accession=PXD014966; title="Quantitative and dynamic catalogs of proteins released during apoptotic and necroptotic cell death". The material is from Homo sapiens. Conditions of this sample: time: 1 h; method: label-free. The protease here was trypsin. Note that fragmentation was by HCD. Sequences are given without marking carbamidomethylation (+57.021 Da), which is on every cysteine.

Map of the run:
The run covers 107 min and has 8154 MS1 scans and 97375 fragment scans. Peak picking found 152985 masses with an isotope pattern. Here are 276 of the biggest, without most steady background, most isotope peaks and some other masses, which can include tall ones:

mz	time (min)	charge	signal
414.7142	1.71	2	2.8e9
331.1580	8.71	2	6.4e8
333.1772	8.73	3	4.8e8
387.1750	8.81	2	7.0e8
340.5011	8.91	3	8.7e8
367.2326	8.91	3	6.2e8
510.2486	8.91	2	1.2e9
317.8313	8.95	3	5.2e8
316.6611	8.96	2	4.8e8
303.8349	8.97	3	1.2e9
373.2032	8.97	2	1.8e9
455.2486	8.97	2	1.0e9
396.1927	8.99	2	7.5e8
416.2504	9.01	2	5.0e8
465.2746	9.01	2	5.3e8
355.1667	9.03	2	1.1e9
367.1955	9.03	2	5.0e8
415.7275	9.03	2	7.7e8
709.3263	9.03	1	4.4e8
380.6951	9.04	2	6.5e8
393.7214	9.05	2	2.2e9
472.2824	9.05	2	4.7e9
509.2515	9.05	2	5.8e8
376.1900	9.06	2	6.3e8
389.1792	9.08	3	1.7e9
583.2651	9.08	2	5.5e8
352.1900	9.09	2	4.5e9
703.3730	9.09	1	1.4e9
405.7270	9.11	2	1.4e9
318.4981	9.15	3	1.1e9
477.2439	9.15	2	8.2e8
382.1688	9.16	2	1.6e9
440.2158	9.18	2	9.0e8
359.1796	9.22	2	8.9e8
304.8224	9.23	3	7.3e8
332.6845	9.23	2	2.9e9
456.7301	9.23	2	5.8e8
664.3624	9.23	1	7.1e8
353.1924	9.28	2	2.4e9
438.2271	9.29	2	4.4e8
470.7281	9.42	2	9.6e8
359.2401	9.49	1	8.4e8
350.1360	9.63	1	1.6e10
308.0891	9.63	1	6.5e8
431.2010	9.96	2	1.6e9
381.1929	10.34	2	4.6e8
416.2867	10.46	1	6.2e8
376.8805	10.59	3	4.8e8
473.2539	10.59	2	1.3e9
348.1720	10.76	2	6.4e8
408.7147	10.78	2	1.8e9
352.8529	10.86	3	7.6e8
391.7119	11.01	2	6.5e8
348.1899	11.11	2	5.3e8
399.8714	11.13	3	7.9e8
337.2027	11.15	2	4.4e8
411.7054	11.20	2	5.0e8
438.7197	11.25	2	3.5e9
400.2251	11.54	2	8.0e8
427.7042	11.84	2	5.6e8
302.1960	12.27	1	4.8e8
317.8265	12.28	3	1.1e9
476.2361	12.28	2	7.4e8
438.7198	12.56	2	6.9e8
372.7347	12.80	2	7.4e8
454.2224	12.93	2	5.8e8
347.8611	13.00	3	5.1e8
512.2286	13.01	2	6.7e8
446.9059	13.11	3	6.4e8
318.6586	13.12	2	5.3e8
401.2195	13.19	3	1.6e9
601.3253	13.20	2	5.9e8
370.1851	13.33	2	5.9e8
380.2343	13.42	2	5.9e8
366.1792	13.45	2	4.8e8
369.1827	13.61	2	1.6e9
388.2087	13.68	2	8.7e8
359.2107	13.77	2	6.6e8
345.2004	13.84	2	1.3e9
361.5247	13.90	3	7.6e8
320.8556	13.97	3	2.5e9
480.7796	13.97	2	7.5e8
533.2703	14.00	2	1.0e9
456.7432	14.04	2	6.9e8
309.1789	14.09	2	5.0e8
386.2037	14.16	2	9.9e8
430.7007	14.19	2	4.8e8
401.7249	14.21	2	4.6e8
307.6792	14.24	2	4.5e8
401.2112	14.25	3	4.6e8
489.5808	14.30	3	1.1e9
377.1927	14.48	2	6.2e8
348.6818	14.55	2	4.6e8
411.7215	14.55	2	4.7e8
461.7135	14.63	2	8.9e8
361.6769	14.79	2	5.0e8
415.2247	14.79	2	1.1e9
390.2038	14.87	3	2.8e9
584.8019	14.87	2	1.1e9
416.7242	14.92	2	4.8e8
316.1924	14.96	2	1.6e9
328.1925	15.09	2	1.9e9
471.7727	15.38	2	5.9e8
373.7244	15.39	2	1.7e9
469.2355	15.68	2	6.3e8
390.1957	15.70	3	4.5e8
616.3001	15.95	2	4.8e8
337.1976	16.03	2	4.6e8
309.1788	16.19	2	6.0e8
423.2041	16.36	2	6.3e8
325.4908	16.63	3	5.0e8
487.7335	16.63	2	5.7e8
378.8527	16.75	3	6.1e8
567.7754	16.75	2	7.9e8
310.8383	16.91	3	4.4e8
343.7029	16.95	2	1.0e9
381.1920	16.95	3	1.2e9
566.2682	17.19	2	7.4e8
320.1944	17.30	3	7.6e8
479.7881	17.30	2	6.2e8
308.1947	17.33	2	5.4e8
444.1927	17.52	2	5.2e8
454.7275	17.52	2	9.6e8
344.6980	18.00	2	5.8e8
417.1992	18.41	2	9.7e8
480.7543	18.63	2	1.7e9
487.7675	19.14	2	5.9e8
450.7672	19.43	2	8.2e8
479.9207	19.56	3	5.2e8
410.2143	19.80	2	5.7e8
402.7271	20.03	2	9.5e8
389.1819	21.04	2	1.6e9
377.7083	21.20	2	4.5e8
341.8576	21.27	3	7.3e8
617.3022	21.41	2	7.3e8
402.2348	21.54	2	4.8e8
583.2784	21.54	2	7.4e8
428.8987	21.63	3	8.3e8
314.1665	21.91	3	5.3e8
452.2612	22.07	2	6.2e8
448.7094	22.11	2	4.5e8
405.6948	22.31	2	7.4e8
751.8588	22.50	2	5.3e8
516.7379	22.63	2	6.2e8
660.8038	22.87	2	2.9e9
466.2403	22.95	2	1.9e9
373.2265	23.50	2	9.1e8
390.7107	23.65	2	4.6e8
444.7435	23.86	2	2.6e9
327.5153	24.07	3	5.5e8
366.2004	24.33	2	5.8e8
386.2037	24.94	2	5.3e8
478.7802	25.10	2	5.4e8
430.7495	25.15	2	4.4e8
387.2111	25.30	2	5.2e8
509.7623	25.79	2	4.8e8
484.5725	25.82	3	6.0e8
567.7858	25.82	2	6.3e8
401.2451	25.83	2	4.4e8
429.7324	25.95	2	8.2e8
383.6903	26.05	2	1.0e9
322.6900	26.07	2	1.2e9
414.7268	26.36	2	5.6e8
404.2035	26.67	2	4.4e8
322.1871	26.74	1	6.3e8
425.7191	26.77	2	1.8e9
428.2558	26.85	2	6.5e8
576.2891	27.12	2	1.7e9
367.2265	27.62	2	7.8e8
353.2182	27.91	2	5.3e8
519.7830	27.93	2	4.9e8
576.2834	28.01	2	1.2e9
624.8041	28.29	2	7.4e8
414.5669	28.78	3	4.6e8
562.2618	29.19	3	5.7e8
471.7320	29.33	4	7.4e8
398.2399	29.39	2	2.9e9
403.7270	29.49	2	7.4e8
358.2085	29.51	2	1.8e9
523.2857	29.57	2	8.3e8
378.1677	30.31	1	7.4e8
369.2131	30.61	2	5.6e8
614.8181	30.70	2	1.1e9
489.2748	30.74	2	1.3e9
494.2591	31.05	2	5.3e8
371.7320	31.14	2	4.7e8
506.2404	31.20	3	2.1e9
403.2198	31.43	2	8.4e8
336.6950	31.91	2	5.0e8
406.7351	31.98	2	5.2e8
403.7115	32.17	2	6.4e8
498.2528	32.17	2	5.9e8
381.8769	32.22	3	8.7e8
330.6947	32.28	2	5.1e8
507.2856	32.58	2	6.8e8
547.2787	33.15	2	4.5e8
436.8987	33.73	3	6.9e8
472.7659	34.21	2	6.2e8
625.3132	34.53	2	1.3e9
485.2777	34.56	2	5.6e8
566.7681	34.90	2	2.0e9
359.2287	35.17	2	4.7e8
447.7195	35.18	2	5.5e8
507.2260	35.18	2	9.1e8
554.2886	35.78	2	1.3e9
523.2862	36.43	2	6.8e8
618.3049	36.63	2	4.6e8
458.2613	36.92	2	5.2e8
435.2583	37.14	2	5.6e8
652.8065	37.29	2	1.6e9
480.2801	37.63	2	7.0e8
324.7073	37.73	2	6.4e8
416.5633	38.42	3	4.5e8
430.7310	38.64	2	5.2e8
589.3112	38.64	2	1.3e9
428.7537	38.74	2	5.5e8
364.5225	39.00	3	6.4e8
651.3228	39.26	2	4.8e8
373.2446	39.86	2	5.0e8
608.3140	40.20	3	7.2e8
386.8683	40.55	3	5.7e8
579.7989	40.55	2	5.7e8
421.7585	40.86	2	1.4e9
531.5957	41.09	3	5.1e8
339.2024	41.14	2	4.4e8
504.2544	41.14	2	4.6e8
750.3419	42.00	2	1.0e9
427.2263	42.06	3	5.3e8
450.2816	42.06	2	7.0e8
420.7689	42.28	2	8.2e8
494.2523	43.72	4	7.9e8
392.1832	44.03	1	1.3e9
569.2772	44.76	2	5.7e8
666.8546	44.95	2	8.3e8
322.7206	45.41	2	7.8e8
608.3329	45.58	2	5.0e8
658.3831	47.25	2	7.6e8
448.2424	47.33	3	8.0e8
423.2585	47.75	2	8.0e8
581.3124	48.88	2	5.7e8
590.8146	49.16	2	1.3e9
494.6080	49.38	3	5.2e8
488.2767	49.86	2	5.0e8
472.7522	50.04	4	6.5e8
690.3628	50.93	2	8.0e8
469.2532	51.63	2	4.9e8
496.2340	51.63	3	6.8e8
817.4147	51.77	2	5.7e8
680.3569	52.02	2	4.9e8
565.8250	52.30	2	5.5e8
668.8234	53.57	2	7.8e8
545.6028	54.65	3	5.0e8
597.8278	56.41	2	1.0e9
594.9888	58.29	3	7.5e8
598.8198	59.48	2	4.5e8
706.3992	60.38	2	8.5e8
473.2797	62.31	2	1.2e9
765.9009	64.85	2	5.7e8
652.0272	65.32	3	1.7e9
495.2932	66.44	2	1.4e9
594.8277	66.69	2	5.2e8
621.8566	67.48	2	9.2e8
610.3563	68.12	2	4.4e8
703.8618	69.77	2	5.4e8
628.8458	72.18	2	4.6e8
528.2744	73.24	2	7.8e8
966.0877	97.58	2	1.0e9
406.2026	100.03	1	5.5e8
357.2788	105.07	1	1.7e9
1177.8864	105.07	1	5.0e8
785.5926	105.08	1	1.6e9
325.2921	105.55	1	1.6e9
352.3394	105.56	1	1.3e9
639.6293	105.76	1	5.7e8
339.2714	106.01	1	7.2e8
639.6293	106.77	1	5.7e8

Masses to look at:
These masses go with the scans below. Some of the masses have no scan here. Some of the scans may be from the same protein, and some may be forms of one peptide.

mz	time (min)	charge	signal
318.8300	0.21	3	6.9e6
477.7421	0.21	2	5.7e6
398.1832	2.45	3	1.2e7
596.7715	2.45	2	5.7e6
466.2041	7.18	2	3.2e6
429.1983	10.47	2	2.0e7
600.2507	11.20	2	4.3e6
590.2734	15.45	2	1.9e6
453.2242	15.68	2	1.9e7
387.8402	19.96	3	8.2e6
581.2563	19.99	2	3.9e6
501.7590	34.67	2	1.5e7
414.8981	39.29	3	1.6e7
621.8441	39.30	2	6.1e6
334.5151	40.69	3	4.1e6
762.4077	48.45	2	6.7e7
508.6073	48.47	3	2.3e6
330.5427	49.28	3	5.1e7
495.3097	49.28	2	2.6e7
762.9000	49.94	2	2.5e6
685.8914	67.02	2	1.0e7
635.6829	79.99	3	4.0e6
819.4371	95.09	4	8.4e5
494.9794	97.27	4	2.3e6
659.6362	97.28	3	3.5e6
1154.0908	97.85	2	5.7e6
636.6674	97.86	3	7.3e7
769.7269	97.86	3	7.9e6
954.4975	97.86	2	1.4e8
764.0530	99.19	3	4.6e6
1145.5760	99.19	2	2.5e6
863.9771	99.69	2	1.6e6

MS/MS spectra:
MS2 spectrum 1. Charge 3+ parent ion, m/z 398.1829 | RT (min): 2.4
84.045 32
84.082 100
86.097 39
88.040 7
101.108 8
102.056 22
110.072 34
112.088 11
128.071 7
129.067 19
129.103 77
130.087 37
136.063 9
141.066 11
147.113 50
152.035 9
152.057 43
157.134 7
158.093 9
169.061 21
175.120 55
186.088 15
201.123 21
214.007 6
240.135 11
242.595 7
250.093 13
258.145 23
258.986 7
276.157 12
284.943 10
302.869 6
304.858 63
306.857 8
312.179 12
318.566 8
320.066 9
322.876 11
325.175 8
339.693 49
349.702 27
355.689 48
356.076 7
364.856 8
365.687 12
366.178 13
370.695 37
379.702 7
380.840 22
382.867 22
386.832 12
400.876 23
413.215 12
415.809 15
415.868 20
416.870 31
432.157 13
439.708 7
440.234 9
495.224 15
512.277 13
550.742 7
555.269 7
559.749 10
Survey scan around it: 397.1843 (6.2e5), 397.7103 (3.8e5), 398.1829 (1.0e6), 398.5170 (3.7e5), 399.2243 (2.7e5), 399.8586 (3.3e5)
Fragment assignments:
- imm. E-H2O, 84.045
- imm. K-NH3, 84.082
- imm. D, 88.040
- imm. K, 101.108
- imm. E, 102.056
- imm. H, 110.072
- y1-H2O, 129.103
- y1-NH3, 130.087
- y1, 147.113
- a2, 158.093
- b2-NH3, 169.061
- b2, 186.088
- y2-H2O, 258.145
- y2, 276.157
- y5²⁺, 325.175
- int. VHE, 366.178
- y3, 413.215
- y7²⁺, 439.708
- y8-H2O²⁺, 495.224
- y4, 512.277
- y9-NH3²⁺, 559.749
Possible peptides:
1. GQENDHVHEK: very strong, 99%

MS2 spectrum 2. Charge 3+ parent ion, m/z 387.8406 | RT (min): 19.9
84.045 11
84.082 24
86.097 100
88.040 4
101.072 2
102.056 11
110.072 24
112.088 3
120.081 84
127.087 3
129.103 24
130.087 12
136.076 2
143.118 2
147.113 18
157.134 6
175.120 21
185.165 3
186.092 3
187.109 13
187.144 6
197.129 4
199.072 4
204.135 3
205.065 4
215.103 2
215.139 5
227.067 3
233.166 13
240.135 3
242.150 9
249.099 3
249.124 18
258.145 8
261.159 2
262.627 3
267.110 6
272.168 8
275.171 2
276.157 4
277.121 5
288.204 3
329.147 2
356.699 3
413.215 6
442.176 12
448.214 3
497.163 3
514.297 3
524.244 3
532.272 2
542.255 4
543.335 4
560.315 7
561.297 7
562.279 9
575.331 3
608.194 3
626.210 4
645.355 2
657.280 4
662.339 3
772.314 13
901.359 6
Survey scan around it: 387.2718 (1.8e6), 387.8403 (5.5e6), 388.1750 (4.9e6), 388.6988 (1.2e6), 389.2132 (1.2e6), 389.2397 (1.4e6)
Fragment assignments:
- imm. E-H2O, 84.045
- imm. K-NH3, 84.082
- imm. L/I, 86.097
- imm. D, 88.040
- imm. E, 102.056
- imm. H, 110.072
- imm. F, 120.081
- y1-H2O, 129.103
- y1-NH3, 130.087
- y1, 147.113
- a2, 233.166
- int. EH-H2O, 249.099
- int. FE-CO, 249.124
- y2-H2O, 258.145
- b2, 261.159
- y4-H2O²⁺, 262.627
- int. EH, 267.110
- y2, 276.157
- int. FE, 277.121
- y5²⁺, 329.147
- y3, 413.215
- y7-H2O²⁺, 442.176
- int. DDEH, 497.163
- y4-H2O, 524.244
- y4, 542.255
- y5, 657.280
- y6, 772.314
- y7, 901.359
Possible peptides:
1. LFEDDEHEK: very strong, 99%

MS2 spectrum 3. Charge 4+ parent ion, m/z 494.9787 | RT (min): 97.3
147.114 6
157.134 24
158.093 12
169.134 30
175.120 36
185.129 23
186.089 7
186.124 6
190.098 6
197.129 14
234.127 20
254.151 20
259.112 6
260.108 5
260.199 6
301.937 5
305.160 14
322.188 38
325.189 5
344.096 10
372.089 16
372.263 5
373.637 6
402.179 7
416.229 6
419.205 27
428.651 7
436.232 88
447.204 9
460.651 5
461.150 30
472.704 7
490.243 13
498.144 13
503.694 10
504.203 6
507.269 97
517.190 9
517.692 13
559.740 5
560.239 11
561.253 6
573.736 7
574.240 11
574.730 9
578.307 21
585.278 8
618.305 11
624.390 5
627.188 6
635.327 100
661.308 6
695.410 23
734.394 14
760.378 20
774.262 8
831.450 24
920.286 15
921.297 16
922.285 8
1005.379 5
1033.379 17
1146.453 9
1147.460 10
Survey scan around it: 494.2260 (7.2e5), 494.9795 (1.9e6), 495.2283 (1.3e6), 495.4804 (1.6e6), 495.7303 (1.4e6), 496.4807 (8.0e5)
Fragment assignments:
- a2, 157.134
- y1-NH3, 158.093
- int. PV-CO, 169.134
- y1, 175.120
- b2, 185.129
- int. AN, 186.089
- int. PV, 197.129
- int. PVG, 254.151
- int. MQ, 260.108
- y2-NH3, 305.160
- y2, 322.188
- int. PVGA, 325.189
- y8²⁺, 416.229
- y3-NH3, 419.205
- y3, 436.232
- y4-NH3, 490.243
- y4, 507.269
- y5, 578.307
- y6-NH3, 618.305
- y6, 635.327
- y7, 734.394
- y8, 831.450
- b7, 920.286
- b7+i, 921.297
- a8, 1005.379
- b8, 1033.379
- b9, 1146.453
- b9+i, 1147.460
Possible peptides:
1. LAMQEFM[+15.9949]ILPVGAANFR with an iron(III) ion in place of three protons (+52.911 Da); the site is not settled: weak, 60%
2. LAM[+15.9949]QEFMILPVGAANFR plus an iron(III) ion in place of three protons (+52.911 Da), site not determined: very weak, 30%

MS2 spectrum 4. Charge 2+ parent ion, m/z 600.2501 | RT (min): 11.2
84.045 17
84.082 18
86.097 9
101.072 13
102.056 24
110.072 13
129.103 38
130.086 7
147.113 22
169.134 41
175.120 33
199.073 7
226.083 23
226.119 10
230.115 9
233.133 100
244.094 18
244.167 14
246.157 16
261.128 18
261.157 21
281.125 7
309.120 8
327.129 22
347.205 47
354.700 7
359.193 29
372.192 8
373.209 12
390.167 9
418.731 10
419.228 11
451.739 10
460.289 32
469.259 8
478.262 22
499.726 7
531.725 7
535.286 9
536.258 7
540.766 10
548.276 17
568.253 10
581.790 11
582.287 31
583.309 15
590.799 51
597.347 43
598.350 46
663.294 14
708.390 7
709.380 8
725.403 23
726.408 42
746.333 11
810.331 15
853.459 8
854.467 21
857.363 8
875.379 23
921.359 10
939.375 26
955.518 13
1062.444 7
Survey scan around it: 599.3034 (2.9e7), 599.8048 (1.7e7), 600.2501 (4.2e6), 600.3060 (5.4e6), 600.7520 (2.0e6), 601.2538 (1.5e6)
Fragment assignments:
- imm. E-H2O, 84.045
- imm. K-NH3, 84.082
- imm. L/I, 86.097
- imm. E, 102.056
- y1-H2O, 129.103
- y1-NH3, 130.086
- y1, 147.113
- a2, 233.133
- b2, 261.128
- y2, 261.157
- y3-H2O, 372.192
- b3, 390.167
- y5, 548.276
- prec-CH4SO²⁺, 568.253
- y6, 663.294
- y7-CH4SO, 746.333
- y7, 810.331
- y8-CH4SO, 875.379
- y8-H2O, 921.359
- y8, 939.375
Possible peptides:
1. M[+15.9949]IEM[+15.9949]DGTENK: very strong, 99%
Likely also present: ENTQQHITAR (2+, m/z 599.30): y1 175.120, b2 244.094, y2 246.157, y3 347.205, y4 460.289, y5 597.347, y6 725.403

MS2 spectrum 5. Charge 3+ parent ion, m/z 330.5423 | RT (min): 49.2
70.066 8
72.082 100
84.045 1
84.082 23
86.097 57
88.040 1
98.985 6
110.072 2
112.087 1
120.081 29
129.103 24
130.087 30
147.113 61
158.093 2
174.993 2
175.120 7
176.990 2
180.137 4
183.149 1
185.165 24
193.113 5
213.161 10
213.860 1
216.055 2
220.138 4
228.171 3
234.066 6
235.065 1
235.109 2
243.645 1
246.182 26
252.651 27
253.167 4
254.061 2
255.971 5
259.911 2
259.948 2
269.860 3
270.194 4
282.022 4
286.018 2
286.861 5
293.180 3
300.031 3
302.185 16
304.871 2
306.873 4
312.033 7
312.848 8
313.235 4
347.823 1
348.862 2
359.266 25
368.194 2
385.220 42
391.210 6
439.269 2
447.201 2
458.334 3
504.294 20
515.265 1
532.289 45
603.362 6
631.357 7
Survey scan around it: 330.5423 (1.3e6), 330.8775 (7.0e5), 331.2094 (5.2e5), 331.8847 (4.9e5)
Fragment assignments:
- imm. V, 72.082
- imm. K-NH3, 84.082
- imm. L/I, 86.097
- imm. D, 88.040
- imm. R-NH3, 112.087
- imm. F, 120.081
- y1-H2O, 129.103
- y1-NH3, 130.087
- y1, 147.113
- y3²⁺, 180.137
- int. VL-CO, 185.165
- b3²⁺, 193.113
- int. VL, 213.161
- y2-H2O, 228.171
- y2, 246.182
- b2-NH3, 253.167
- b2, 270.194
- y3, 359.266
- b3-NH3, 368.194
- b3, 385.220
- y4, 458.334
- a4, 504.294
- b4-NH3, 515.265
- b4, 532.289
- a5, 603.362
- b5, 631.357
Possible peptides:
1. LRDFVLVK: very strong, 99%

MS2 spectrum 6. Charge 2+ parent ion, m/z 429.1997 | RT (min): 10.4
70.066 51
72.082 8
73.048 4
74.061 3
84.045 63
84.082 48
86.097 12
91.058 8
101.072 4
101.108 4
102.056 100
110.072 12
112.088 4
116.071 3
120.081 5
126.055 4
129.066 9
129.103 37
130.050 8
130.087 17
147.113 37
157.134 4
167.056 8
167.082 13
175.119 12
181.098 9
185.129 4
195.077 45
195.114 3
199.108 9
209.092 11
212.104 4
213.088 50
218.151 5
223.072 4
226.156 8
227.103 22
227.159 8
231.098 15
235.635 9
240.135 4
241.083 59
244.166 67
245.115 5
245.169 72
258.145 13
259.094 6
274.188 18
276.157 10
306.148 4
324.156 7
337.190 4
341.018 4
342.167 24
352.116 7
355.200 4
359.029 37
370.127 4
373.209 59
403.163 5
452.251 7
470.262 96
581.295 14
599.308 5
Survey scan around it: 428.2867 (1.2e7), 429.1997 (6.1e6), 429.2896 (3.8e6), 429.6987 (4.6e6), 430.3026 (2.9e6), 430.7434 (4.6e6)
Fragment assignments:
- imm. P, 70.066
- imm. E-H2O, 84.045
- imm. K-NH3, 84.082
- imm. K, 101.108
- a1, 102.056
- y1-H2O, 129.103
- y1-NH3, 130.087
- y1, 147.113
- int. PP, 195.114
- int. EP-CO, 199.108
- int. EP-H2O, 209.092
- int. EP, 227.103
- a2, 231.098
- y4²⁺, 235.635
- b2-H2O, 241.083
- y2-H2O, 258.145
- b2, 259.094
- y2, 276.157
- int. EPP-H2O, 306.148
- int. EPP, 324.156
- y3-H2O, 355.200
- b3-H2O, 370.127
- y3, 373.209
- y4-H2O, 452.251
- y4, 470.262
- y5-H2O, 581.295
- y5, 599.308
Possible peptides:
1. EEEPPEK: very strong, 99%

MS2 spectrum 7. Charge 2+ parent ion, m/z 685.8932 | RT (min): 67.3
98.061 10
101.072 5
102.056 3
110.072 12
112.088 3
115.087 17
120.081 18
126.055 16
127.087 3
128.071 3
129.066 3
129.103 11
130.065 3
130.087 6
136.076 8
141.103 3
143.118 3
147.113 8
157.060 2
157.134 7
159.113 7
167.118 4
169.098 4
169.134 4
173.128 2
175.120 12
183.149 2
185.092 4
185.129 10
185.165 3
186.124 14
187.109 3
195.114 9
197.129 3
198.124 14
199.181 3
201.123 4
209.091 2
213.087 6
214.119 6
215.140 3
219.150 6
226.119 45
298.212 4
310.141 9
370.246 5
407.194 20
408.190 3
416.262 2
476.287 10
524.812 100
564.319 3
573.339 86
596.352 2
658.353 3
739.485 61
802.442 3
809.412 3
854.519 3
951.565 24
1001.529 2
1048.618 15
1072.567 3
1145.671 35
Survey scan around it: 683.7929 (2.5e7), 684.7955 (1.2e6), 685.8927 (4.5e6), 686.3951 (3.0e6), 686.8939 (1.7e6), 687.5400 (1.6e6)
Fragment assignments:
- imm. Q, 101.072
- imm. R-NH3, 112.088
- int. PP-CO, 167.118
- y1, 175.120
- int. PD-CO, 185.092
- int. PP, 195.114
- a2, 198.124
- b2-NH3, 209.091
- int. PD, 213.087
- b2, 226.119
- int. PPD, 310.141
- y6²⁺, 370.246
- int. PPPD, 407.194
- y3, 416.262
- y8²⁺, 476.287
- y9²⁺, 524.812
- y10²⁺, 573.339
- y6, 739.485
- y7, 854.519
- y8, 951.565
- y9, 1048.618
- y10, 1145.671
Possible peptides:
1. PQPPPDPLLLQR: very strong, 99%

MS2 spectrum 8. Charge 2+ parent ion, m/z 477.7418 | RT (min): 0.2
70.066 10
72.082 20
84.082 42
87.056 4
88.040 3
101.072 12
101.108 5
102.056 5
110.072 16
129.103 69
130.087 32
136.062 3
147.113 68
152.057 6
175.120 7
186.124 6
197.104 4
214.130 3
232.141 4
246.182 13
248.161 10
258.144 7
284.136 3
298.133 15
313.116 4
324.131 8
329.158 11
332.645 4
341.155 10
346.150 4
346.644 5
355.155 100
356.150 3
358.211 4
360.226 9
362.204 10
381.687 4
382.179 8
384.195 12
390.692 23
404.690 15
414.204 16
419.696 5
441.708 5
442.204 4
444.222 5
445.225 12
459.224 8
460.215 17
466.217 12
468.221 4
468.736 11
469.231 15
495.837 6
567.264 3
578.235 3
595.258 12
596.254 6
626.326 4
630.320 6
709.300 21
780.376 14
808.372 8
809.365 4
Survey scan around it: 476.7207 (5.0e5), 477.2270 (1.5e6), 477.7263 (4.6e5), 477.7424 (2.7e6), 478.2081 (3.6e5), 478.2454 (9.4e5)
Fragment assignments:
- imm. V, 72.082
- imm. K-NH3, 84.082
- imm. N, 87.056
- imm. D, 88.040
- imm. K, 101.108
- imm. E, 102.056
- imm. H, 110.072
- y1-H2O, 129.103
- y1-NH3, 130.087
- y1, 147.113
- b2-NH3, 197.104
- b2, 214.130
- y2, 246.182
- b5²⁺, 298.133
- b3, 329.158
- b6-H2O²⁺, 346.150
- b6-NH3²⁺, 346.644
- b6²⁺, 355.155
- y3, 360.226
- b7²⁺, 404.690
- b4, 466.217
- prec-H2O²⁺, 468.736
- prec-NH3²⁺, 469.231
- a5, 567.264
- b5-NH3, 578.235
- b5, 595.258
- y5, 626.326
- b6, 709.300
- a7, 780.376
- b7, 808.372
Possible peptides:
1. GRDHENVK: very strong, 99%

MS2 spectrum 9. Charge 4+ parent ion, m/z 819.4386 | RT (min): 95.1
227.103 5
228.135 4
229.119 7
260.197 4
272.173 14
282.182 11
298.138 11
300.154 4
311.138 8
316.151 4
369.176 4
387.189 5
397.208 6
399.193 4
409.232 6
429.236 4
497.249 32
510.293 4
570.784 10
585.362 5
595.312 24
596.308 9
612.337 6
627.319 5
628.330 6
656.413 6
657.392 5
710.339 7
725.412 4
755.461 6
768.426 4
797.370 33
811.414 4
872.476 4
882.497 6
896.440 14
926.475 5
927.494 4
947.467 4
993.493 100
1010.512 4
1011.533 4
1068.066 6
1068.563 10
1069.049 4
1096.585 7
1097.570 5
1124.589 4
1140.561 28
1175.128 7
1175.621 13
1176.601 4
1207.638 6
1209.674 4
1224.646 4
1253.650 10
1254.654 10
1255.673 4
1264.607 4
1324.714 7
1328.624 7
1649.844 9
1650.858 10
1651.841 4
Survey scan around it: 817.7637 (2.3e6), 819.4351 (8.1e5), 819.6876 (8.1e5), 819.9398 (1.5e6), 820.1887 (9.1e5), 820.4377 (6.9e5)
Fragment assignments:
- int. PE, 227.103
- int. QV, 228.135
- int. VE, 229.119
- y2, 272.173
- b3-H2O, 282.182
- int. PEA, 298.138
- int. VEA, 300.154
- int. SVE, 316.151
- int. SVEA, 387.189
- int. PEAV, 397.208
- y6²⁺, 399.193
- y3, 409.232
- b4, 429.236
- y8²⁺, 497.249
- int. PEAVL, 510.293
- y9²⁺, 570.784
- y4, 595.312
- y10²⁺, 627.319
- b6, 628.330
- y5, 710.339
- y6, 797.370
- y7, 896.440
- y8, 993.493
- b10-NH3, 1010.512
- y19²⁺, 1068.066
- y19²⁺+i, 1068.563
- y20²⁺, 1124.589
- y9, 1140.561
- y21²⁺, 1175.128
- y21²⁺+i, 1175.621
- y22²⁺, 1224.646
- y10, 1253.650
- y10+i, 1254.654
- y14, 1649.844
- y14+i, 1650.858
Possible peptides:
1. LSVEAQAQVTLNGVSKPEAVLFPVSDWHPR: very strong, 99%

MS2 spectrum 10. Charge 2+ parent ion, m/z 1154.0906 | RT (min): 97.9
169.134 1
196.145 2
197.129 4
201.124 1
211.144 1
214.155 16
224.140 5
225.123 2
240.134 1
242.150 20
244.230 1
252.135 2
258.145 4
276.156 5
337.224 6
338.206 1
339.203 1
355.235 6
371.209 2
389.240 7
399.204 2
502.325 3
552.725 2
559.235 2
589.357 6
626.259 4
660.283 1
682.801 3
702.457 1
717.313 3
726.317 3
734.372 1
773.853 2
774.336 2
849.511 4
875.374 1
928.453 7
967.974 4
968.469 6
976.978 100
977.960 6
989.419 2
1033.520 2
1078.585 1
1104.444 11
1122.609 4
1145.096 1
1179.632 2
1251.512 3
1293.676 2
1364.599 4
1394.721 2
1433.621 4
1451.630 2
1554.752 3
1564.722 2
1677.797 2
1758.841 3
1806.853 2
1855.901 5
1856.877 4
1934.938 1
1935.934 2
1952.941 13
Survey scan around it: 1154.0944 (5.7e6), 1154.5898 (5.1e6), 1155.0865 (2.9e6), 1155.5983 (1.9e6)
Fragment assignments:
- int. LS, 201.124
- int. IP, 211.144
- a2, 214.155
- b2-H2O, 224.140
- b2-NH3, 225.123
- b2, 242.150
- int. PPG, 252.135
- y2-H2O, 258.145
- y2, 276.156
- b3-H2O, 337.224
- b3-NH3, 338.206
- b3, 355.235
- y3, 389.240
- int. PPGF, 399.204
- y4, 502.325
- int. PPGFC, 559.235
- y5, 589.357
- int. PPGFCT, 660.283
- y7, 849.511
- y16²⁺, 928.453
- y17-H2O²⁺, 967.974
- y17-NH3²⁺, 968.469
- y17²⁺, 976.978
- y18²⁺, 1033.520
- y9, 1078.585
- prec-H2O²⁺, 1145.096
- y10, 1179.632
- y11, 1293.676
- y12, 1394.721
- y13, 1554.752
- y15, 1758.841
- y16, 1855.901
- y17-H2O, 1934.938
- y17-NH3, 1935.934
- y17, 1952.941
Possible peptides:
1. QIIPPGFCTNTNDFLSLLEK: very strong, 99%

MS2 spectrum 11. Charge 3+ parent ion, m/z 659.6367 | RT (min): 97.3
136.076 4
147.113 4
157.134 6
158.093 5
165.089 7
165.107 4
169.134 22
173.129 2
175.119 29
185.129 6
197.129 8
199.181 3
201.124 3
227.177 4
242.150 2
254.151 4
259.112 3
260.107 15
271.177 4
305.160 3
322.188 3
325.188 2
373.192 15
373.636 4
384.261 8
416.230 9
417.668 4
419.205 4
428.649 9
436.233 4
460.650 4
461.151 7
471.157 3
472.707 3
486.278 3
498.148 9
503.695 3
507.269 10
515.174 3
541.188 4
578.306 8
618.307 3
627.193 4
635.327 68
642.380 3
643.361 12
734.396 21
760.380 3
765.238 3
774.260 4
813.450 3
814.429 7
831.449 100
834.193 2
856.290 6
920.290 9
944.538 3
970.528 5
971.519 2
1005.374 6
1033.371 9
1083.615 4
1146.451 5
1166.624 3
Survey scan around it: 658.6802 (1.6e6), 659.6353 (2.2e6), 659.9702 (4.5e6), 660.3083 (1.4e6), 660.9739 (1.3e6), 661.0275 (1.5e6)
Fragment assignments:
- a2, 157.134
- y1-NH3, 158.093
- int. PV-CO, 169.134
- y1, 175.119
- b2, 185.129
- int. PV, 197.129
- int. IL-CO, 199.181
- int. IL, 227.177
- int. PVG, 254.151
- int. MQ, 260.107
- y2-NH3, 305.160
- y2, 322.188
- int. PVGA, 325.188
- y8²⁺, 416.230
- y3-NH3, 419.205
- y3, 436.233
- y4, 507.269
- y5, 578.306
- y6-NH3, 618.307
- y6, 635.327
- y7, 734.396
- y8-NH3, 814.429
- y8, 831.449
- b7-CH4SO, 856.290
- b7, 920.290
- y9, 944.538
- a8, 1005.374
- b8, 1033.371
- b9, 1146.451
Possible peptides:
1. LAMQEFM[+15.9949]ILPVGAANFR with an iron(III) ion in place of three protons (+52.911 Da); the site is not settled: moderate, 70%
2. LAM[+15.9949]QEFMILPVGAANFR, carrying an iron(III) ion in place of three protons (+52.911 Da) at an undetermined site: very weak, 20%

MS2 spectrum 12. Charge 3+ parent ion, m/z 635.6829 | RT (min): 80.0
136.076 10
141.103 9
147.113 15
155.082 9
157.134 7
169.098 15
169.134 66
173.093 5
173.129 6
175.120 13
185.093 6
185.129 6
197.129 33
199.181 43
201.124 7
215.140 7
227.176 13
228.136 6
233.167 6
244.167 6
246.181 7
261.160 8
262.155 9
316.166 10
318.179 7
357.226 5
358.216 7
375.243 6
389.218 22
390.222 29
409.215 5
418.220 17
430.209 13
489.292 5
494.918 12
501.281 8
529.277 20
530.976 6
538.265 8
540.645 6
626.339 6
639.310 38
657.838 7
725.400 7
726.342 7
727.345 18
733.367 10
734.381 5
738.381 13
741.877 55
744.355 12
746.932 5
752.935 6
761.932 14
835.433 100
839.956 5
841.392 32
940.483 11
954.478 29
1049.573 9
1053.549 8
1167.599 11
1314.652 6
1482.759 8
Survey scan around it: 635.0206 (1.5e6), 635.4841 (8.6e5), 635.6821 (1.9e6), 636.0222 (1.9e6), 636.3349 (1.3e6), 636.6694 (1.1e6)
Fragment assignments:
- y1, 147.113
- a2, 199.181
- b2, 227.176
- y2, 261.160
- int. PAF, 316.166
- y3, 318.179
- y4, 389.218
- int. PAFN, 430.209
- int. PAFNV, 529.277
- y13²⁺, 657.838
- y8, 727.345
- y15-NH3²⁺, 733.367
- y15²⁺, 741.877
- y9, 841.392
- y10, 954.478
- y11, 1053.549
- y12, 1167.599
- y13, 1314.652
- y15, 1482.759
Possible peptides:
1. ILPVPAFNVINGGSHAGNK: very strong, 99%

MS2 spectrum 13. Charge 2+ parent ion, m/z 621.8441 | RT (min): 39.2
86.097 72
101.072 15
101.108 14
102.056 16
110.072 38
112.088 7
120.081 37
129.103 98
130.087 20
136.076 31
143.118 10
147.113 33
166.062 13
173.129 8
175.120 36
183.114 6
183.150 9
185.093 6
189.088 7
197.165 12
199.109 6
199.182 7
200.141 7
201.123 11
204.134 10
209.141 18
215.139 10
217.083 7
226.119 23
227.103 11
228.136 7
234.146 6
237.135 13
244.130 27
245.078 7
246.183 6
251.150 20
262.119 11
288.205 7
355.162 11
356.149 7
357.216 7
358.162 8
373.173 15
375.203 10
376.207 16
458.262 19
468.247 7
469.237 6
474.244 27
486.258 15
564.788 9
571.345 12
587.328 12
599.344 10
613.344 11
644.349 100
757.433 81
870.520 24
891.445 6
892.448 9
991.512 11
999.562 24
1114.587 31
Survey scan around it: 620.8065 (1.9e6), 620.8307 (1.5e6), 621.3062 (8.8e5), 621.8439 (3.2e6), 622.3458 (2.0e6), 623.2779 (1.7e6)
Fragment assignments:
- imm. L/I, 86.097
- a1, 101.108
- imm. E, 102.056
- imm. R-NH3, 112.088
- y1, 175.120
- int. DE-CO, 217.083
- b2-H2O, 226.119
- b2-NH3, 227.103
- b2, 244.130
- int. DE, 245.078
- b3-H2O, 355.162
- b3-NH3, 356.149
- int. DEI, 358.162
- b3, 373.173
- a4, 458.262
- b4-H2O, 468.247
- y4, 474.244
- b4, 486.258
- a5, 571.345
- y5, 587.328
- b5, 599.344
- y6, 644.349
- y7, 757.433
- y8, 870.520
- y9, 999.562
- y10, 1114.587
Possible peptides:
1. KDEILGIANNR: very strong, 99%

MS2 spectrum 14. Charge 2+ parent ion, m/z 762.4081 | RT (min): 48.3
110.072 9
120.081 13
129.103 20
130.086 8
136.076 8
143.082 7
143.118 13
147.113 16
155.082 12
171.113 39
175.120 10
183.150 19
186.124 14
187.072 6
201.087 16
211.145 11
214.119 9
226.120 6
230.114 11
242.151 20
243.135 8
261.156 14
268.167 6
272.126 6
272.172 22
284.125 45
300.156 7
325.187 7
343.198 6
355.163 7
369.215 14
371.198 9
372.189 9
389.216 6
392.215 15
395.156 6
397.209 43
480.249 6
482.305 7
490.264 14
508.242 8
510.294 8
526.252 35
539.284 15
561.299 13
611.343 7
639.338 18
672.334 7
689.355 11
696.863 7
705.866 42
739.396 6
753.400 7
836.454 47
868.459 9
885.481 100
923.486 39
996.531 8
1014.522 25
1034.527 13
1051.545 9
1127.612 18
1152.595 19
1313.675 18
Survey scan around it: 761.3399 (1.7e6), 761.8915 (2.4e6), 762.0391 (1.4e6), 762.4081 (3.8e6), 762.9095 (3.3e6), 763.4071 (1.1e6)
Fragment assignments:
- y1-H2O, 129.103
- y1-NH3, 130.086
- y1, 147.113
- int. PG, 155.082
- a2, 183.150
- int. GE, 187.072
- b2, 211.145
- int. TQ, 230.114
- int. EL, 243.135
- y2, 261.156
- b3, 268.167
- int. PGE, 284.125
- int. GEL, 300.156
- int. PVQ, 325.187
- a4, 369.215
- y3-NH3, 372.189
- y3, 389.216
- b4, 397.209
- y4, 490.264
- b5, 510.294
- int. PGELE, 526.252
- y5, 561.299
- a6, 611.343
- b6, 639.338
- y6-NH3, 672.334
- y6, 689.355
- y13-H2O²⁺, 696.863
- y13²⁺, 705.866
- prec-H2O²⁺, 753.400
- y8-NH3, 868.459
- y8, 885.481
- y9, 1014.522
- y10, 1127.612
- y12, 1313.675
Possible peptides:
1. LPGELEPVQATQNK: very strong, 99%

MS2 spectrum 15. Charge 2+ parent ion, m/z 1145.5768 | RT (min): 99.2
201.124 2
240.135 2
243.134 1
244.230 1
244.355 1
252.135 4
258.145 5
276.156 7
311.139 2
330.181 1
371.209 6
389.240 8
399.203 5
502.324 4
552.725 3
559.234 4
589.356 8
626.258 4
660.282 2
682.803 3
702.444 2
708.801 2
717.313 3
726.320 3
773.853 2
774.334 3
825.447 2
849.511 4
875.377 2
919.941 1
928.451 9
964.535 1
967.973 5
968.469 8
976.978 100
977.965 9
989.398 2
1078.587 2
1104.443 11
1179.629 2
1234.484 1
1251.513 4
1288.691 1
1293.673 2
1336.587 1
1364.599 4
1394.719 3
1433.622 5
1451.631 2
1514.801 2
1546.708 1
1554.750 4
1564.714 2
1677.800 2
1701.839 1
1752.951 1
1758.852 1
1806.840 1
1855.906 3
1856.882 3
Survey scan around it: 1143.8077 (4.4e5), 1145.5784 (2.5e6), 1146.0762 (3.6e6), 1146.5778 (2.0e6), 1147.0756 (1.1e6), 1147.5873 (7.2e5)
Compared with scan 10, the neutral mass is about 17.03 Da lighter. Recurring here: scan 10's y10, y11, y12, y13, y15, y16, y16²⁺ and y17²⁺.
Fragment assignments:
- int. LS, 201.124
- int. LE, 243.134
- int. PPG, 252.135
- y2-H2O, 258.145
- y2, 276.156
- y3, 389.240
- int. PPGF, 399.203
- y4, 502.324
- int. PPGFC, 559.234
- y5, 589.356
- int. PPGFCT, 660.282
- y6, 702.444
- y7, 849.511
- y16-NH3²⁺, 919.941
- y16²⁺, 928.451
- y8, 964.535
- y17-H2O²⁺, 967.973
- y17-NH3²⁺, 968.469
- y17²⁺, 976.978
- y9, 1078.587
- y10, 1179.629
- y11, 1293.673
- y12, 1394.719
- y13, 1554.750
- y15, 1758.852
- y16, 1855.906
Possible peptides:
1. [-17.0265]-QIIPPGFCTNTNDFLSLLEK: very strong, 99%

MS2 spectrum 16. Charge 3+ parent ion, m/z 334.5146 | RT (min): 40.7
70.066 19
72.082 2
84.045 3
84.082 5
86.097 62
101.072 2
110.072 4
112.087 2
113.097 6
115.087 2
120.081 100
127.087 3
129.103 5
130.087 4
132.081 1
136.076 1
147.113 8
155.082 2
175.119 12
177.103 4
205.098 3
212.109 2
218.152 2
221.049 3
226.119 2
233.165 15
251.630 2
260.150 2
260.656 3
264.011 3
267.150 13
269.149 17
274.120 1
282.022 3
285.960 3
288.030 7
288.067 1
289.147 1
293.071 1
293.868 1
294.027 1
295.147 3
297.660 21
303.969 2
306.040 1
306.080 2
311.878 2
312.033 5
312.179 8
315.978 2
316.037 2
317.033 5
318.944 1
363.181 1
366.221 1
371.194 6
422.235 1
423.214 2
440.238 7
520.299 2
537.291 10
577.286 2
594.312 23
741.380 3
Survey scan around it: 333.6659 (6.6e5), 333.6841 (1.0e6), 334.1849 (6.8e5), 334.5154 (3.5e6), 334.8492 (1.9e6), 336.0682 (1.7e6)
Fragment assignments:
- imm. P, 70.066
- imm. Q-NH3, 84.045
- imm. L/I, 86.097
- imm. Q, 101.072
- imm. H, 110.072
- imm. R-NH3, 112.087
- imm. F, 120.081
- int. GP-CO, 127.087
- int. GP, 155.082
- y1, 175.119
- int. FG-CO, 177.103
- int. FG, 205.098
- y3-NH3²⁺, 212.109
- int. PQ, 226.119
- a2, 233.165
- int. FF-CO, 267.150
- y4²⁺, 269.149
- y5-NH3²⁺, 289.147
- int. FF, 295.147
- y5²⁺, 297.660
- y2, 312.179
- int. PQH, 363.181
- y6²⁺, 371.194
- y3-NH3, 423.214
- y3, 440.238
- y4, 537.291
- y5-NH3, 577.286
- y5, 594.312
- y6, 741.380
Possible peptides:
1. LFFGPQHR: very strong, 99%

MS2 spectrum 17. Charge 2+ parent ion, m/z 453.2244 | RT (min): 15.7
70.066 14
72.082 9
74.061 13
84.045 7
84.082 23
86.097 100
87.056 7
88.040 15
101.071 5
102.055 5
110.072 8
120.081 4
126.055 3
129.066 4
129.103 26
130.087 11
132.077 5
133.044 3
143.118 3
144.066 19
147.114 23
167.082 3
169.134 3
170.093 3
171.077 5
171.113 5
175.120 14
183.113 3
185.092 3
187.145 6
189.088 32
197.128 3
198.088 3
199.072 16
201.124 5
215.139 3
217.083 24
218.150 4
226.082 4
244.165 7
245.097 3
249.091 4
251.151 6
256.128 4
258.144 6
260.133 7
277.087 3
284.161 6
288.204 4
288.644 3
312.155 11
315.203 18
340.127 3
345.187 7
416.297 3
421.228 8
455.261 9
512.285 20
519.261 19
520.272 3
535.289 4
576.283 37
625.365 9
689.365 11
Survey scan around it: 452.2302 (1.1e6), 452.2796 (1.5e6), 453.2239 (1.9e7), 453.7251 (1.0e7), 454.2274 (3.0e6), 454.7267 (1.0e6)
Fragment assignments:
- imm. P, 70.066
- imm. T, 74.061
- imm. Q-NH3, 84.045
- imm. K-NH3, 84.082
- imm. L/I, 86.097
- a1, 88.040
- imm. Q, 101.071
- y1-H2O, 129.103
- y1-NH3, 130.087
- int. LG-CO, 143.118
- y1, 147.114
- int. LG, 171.113
- int. TL-CO, 187.145
- a2, 189.088
- int. TL-H2O, 197.128
- b2-H2O, 199.072
- int. TL, 215.139
- b2, 217.083
- int. PM[+15.9949], 245.097
- y2-NH3, 258.144
- y4²⁺, 260.133
- y5²⁺, 288.644
- b3-H2O, 312.155
- y6²⁺, 345.187
- prec-CH4SO²⁺, 421.228
- y4-CH4SO, 455.261
- y5-CH4SO, 512.285
- y4, 519.261
- y5, 576.283
- y6-CH4SO, 625.365
- y6, 689.365
Possible peptides:
1. DTLGPM[+15.9949]QK: very strong, 98%

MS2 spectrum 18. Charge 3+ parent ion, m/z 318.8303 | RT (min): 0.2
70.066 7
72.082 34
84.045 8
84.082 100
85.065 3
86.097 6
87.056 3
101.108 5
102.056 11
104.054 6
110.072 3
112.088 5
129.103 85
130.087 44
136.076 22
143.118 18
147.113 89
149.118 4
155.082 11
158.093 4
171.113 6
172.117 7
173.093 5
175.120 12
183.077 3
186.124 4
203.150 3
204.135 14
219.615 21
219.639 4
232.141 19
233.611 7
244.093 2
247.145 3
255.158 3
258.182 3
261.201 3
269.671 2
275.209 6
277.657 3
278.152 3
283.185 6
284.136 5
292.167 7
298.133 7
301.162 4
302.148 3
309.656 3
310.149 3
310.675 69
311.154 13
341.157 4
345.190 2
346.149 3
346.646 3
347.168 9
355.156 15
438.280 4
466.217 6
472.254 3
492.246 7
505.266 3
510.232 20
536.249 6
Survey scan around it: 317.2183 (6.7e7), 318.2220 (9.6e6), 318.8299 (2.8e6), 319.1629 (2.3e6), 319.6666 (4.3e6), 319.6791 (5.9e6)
Same neutral mass as scan 8, at another charge and at about the same time. Shared peaks include that scan's b4, b5²⁺, b6²⁺ and y1.
Fragment assignments:
- imm. V, 72.082
- imm. E-H2O, 84.045
- imm. K-NH3, 84.082
- imm. N, 87.056
- imm. K, 101.108
- imm. E, 102.056
- imm. H, 110.072
- imm. R-NH3, 112.088
- y1-H2O, 129.103
- y1-NH3, 130.087
- y1, 147.113
- b4²⁺, 233.611
- b5²⁺, 298.133
- a3, 301.162
- b6-H2O²⁺, 346.149
- b6-NH3²⁺, 346.646
- b6²⁺, 355.156
- b4, 466.217
Possible peptides:
1. GRDHENVK: very strong, 98%

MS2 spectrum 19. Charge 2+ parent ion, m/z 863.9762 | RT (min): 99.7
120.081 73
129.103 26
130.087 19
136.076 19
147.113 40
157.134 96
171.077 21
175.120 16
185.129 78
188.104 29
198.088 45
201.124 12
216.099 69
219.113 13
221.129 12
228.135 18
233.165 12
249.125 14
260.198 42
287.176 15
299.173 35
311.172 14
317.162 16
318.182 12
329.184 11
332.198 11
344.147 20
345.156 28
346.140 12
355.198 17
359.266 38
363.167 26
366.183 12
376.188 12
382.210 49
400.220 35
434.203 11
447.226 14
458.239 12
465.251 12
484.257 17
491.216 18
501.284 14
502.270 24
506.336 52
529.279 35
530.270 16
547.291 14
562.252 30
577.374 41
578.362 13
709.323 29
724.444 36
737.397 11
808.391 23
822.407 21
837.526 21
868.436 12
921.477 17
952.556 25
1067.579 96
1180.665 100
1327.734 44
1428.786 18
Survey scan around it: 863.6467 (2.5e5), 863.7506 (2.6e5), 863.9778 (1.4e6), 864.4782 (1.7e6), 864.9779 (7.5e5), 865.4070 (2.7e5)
Fragment assignments:
- imm. F, 120.081
- y1-H2O, 129.103
- y1-NH3, 130.087
- y1, 147.113
- a2, 157.134
- b2, 185.129
- int. NT-CO, 188.104
- int. NT-H2O, 198.088
- int. NT, 216.099
- int. FA, 219.113
- int. TF-CO, 221.129
- int. LN, 228.135
- int. TF, 249.125
- y2, 260.198
- b3, 299.173
- int. LNT-H2O, 311.172
- int. AFV, 318.182
- int. LNT, 329.184
- int. LFA, 332.198
- int. IDD, 344.147
- int. NTF-H2O, 345.156
- y3, 359.266
- int. NTF, 363.167
- int. FAF, 366.183
- int. FID, 376.188
- b4-H2O, 382.210
- b4, 400.220
- int. DLFA, 447.226
- int. FAFV, 465.251
- int. FIDD, 491.216
- y4, 506.336
- b5-H2O, 529.279
- b5, 547.291
- y5, 577.374
- y6, 724.444
- y7, 837.526
- y8, 952.556
- y9, 1067.579
- y10, 1180.665
- y11, 1327.734
- y12, 1428.786
Possible peptides:
1. ALNTFIDDLFAFVIK: very strong, 99%

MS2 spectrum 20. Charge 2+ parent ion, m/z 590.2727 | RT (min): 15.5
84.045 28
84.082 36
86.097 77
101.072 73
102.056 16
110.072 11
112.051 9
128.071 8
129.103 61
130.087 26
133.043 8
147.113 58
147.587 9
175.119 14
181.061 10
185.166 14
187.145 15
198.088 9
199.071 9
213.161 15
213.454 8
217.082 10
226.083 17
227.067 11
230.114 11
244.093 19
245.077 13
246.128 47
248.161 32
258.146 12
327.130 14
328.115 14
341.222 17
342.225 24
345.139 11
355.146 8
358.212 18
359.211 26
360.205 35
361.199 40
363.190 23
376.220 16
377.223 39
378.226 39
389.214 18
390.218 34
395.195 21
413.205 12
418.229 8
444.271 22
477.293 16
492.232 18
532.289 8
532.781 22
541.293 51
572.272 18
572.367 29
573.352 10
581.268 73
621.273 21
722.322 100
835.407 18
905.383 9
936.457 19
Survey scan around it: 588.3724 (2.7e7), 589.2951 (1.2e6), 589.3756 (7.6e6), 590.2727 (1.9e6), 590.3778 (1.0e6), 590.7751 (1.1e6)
Fragment assignments:
- imm. E-H2O, 84.045
- imm. K-NH3, 84.082
- imm. L/I, 86.097
- a1, 101.072
- imm. E, 102.056
- y1-H2O, 129.103
- y1-NH3, 130.087
- y1, 147.113
- b2-H2O, 226.083
- b2-NH3, 227.067
- b2, 244.093
- y2-H2O, 258.146
- b3-H2O, 327.130
- b3-NH3, 328.115
- b3, 345.139
- y3, 363.190
- y4, 492.232
- prec-H2O²⁺, 581.268
- y5, 621.273
- y6, 722.322
- y7, 835.407
- y8, 936.457
Possible peptides:
1. QDTITEESEK: very strong, 99%

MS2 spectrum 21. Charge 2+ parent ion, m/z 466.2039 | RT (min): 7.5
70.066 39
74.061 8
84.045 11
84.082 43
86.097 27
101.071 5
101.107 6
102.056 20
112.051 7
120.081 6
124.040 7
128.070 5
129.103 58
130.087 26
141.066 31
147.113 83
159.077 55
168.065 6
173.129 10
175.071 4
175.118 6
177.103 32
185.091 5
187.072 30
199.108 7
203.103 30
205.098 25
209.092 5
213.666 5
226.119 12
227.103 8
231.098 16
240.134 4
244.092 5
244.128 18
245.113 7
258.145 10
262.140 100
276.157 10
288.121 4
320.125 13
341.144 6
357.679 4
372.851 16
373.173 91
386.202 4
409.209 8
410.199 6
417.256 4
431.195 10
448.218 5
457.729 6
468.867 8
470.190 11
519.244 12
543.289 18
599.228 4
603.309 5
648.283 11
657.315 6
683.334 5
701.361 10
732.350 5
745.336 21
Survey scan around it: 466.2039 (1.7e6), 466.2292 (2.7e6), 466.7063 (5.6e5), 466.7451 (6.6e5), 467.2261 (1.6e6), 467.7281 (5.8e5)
Fragment assignments:
- imm. P, 70.066
- imm. E-H2O, 84.045
- imm. K-NH3, 84.082
- imm. K, 101.107
- imm. E, 102.056
- y1-H2O, 129.103
- y1-NH3, 130.087
- y1, 147.113
- a2, 159.077
- b2, 187.072
- y2-H2O, 258.145
- y2, 276.157
- int. PEN, 341.144
- y6²⁺, 373.173
- int. EPEN, 470.190
- y4, 519.244
- y5, 648.283
- y6, 745.336
Possible peptides:
1. GEPENEEK: very strong, 99%

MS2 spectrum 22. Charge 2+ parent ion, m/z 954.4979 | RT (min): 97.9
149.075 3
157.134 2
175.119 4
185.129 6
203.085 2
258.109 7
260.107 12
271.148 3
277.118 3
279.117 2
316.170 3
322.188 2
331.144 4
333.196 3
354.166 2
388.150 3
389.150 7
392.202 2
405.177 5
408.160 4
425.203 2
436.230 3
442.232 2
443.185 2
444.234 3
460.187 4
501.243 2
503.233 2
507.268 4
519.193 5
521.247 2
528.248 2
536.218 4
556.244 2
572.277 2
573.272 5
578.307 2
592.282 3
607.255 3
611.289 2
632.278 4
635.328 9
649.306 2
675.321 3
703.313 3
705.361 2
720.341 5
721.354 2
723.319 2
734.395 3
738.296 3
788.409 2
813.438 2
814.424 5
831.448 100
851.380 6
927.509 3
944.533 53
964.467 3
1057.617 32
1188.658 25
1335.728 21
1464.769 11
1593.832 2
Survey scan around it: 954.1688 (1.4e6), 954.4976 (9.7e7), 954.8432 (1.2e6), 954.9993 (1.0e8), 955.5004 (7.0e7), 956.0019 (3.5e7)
Fragment assignments:
- a2, 157.134
- y1, 175.119
- b2, 185.129
- int. AM, 203.085
- int. QE, 258.109
- int. MQ, 260.107
- int. EF, 277.118
- int. FM, 279.117
- b3, 316.170
- y2, 322.188
- int. AMQ, 331.144
- int. MQE, 389.150
- int. FMI, 392.202
- int. QEF, 405.177
- int. EFM, 408.160
- y3, 436.230
- int. AMQE, 460.187
- y4, 507.268
- int. EFMI, 521.247
- int. MQEF, 536.218
- b5-NH3, 556.244
- b5, 573.272
- y5, 578.307
- y6, 635.328
- b6-NH3, 703.313
- b6, 720.341
- y7, 734.395
- y14-NH3²⁺, 788.409
- y8-NH3, 814.424
- y8, 831.448
- b7, 851.380
- y9-NH3, 927.509
- y9, 944.533
- b8, 964.467
- y10, 1057.617
- y11, 1188.658
- y12, 1335.728
- y13, 1464.769
Possible peptides:
1. LAMQEFMILPVGAANFR: very strong, 99%

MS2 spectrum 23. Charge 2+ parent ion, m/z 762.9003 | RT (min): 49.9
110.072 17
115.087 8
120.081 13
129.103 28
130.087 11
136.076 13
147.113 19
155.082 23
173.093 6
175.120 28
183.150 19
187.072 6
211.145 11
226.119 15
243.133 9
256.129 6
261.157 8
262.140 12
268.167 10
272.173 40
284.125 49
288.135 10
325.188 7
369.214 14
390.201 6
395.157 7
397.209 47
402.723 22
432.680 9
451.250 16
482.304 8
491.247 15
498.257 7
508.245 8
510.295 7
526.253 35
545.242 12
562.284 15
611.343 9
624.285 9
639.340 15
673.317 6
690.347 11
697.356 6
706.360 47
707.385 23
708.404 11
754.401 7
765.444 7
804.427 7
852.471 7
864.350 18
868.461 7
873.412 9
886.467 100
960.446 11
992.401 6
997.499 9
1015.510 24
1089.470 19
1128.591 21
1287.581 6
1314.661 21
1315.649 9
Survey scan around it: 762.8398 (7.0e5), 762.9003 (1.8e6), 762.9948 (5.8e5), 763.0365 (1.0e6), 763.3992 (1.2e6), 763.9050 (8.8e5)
Against scan 14, the neutral mass is about 0.98 Da heavier. Shared peaks include that scan's b2, b3, b4, b5, b6 and y1. Moved by the same mass: that scan's y2 to 262.140, y3 to 390.201, y4 to 491.247, y5 to 562.284, y6 to 690.347.
Fragment assignments:
- y1-H2O, 129.103
- y1-NH3, 130.087
- y1, 147.113
- int. PG, 155.082
- int. AT, 173.093
- a2, 183.150
- int. GE, 187.072
- b2, 211.145
- int. EL, 243.133
- y2, 262.140
- b3, 268.167
- int. PGE, 284.125
- int. PVQ, 325.188
- a4, 369.214
- y3, 390.201
- b4, 397.209
- y4, 491.247
- b5, 510.295
- int. PGELE, 526.253
- y5, 562.284
- a6, 611.343
- b6, 639.340
- y6-NH3, 673.317
- y6, 690.347
- y13-H2O²⁺, 697.356
- y13²⁺, 706.360
- y8-H2O, 868.461
- y8, 886.467
- y9-H2O, 997.499
- y9, 1015.510
- y10, 1128.591
- y12, 1314.661
Possible peptides:
1. LPGELEPVQATQN[+0.9840]K: moderate, 75%
2. LPGELEPVQATQ[+0.9840]NK: very weak, 25%

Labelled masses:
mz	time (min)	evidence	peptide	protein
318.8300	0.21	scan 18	GRDHENVK	PPIG
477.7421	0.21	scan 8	GRDHENVK	PPIG
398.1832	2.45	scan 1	GQENDHVHEK	PPIG
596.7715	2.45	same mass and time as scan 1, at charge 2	GQENDHVHEK	PPIG
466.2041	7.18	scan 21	GEPENEEK	HP1BP3
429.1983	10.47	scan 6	EEEPPEK	SARNP
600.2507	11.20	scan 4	M[+15.9949]IEM[+15.9949]DGTENK	ENO1
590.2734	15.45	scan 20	QDTITEESEK	PCF11
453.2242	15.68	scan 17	DTLGPM[+15.9949]QK	EIF3G
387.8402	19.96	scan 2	LFEDDEHEK	PALM2AKAP2
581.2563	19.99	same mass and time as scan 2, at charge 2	LFEDDEHEK	PALM2AKAP2
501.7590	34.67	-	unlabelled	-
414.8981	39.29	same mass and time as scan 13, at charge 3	KDEILGIANNR	FERMT3
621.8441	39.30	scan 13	KDEILGIANNR	FERMT3
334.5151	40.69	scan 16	LFFGPQHR	FERMT3
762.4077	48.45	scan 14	LPGELEPVQATQNK	EIF3G
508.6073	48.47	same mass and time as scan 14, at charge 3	LPGELEPVQATQNK	EIF3G
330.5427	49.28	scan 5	LRDFVLVK	HAT1
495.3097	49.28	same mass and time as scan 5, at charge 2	LRDFVLVK	HAT1
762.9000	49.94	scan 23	LPGELEPVQATQN[+0.9840]K (site uncertain)	EIF3G
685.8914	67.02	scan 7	PQPPPDPLLLQR	FERMT3
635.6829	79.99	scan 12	ILPVPAFNVINGGSHAGNK	ENO1 (or a close relative)
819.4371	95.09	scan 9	LSVEAQAQVTLNGVSKPEAVLFPVSDWHPR	ITGA5
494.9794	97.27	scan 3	LAMQEFM[+15.9949]ILPVGAANFR with an iron(III) ion in place of three protons (+52.911 Da); the site is not settled (site uncertain)	ENO1
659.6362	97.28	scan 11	LAMQEFM[+15.9949]ILPVGAANFR and an iron(III) ion in place of three protons (+52.911 Da), position not fixed by the fragments (site uncertain)	ENO1
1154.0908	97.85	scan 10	QIIPPGFCTNTNDFLSLLEK	HAT1
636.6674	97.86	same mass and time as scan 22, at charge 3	LAMQEFMILPVGAANFR	ENO1
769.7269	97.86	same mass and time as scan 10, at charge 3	QIIPPGFCTNTNDFLSLLEK	HAT1
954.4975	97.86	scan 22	LAMQEFMILPVGAANFR	ENO1
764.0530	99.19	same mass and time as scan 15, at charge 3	[-17.0265]-QIIPPGFCTNTNDFLSLLEK	HAT1
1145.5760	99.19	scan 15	[-17.0265]-QIIPPGFCTNTNDFLSLLEK	HAT1
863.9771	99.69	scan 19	ALNTFIDDLFAFVIK	CLPTM1

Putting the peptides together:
- Scans 1, 8 and 18: 2 peptides of Peptidyl-prolyl cis-trans isomerase G (PPIG, Q13427). These scans cover residues 491-498 and 727-736 of its 754 residues.
- Scans 3, 4, 11, 12 and 22: 3 peptides of Alpha-enolase (ENO1, P06733). These scans cover residues 94-103 and 144-179 of its 434 residues. 1 of the peptides could also come from a close relative.
- Scans 5, 10 and 15: 2 peptides of Histone acetyltransferase type B catalytic subunit (HAT1, O14929). These scans cover residues 113-132 and 285-292 of its 419 residues.
- Scans 7, 13 and 16: 3 peptides of Fermitin family homolog 3 (FERMT3, Q86UX7). These scans cover residues 91-98, 201-212 and 567-577 of its 667 residues.
- Scans 14, 17 and 23: 2 peptides of Eukaryotic translation initiation factor 3 subunit G (EIF3G, O75821). These scans cover residues 173-180 and 196-209 of its 320 residues.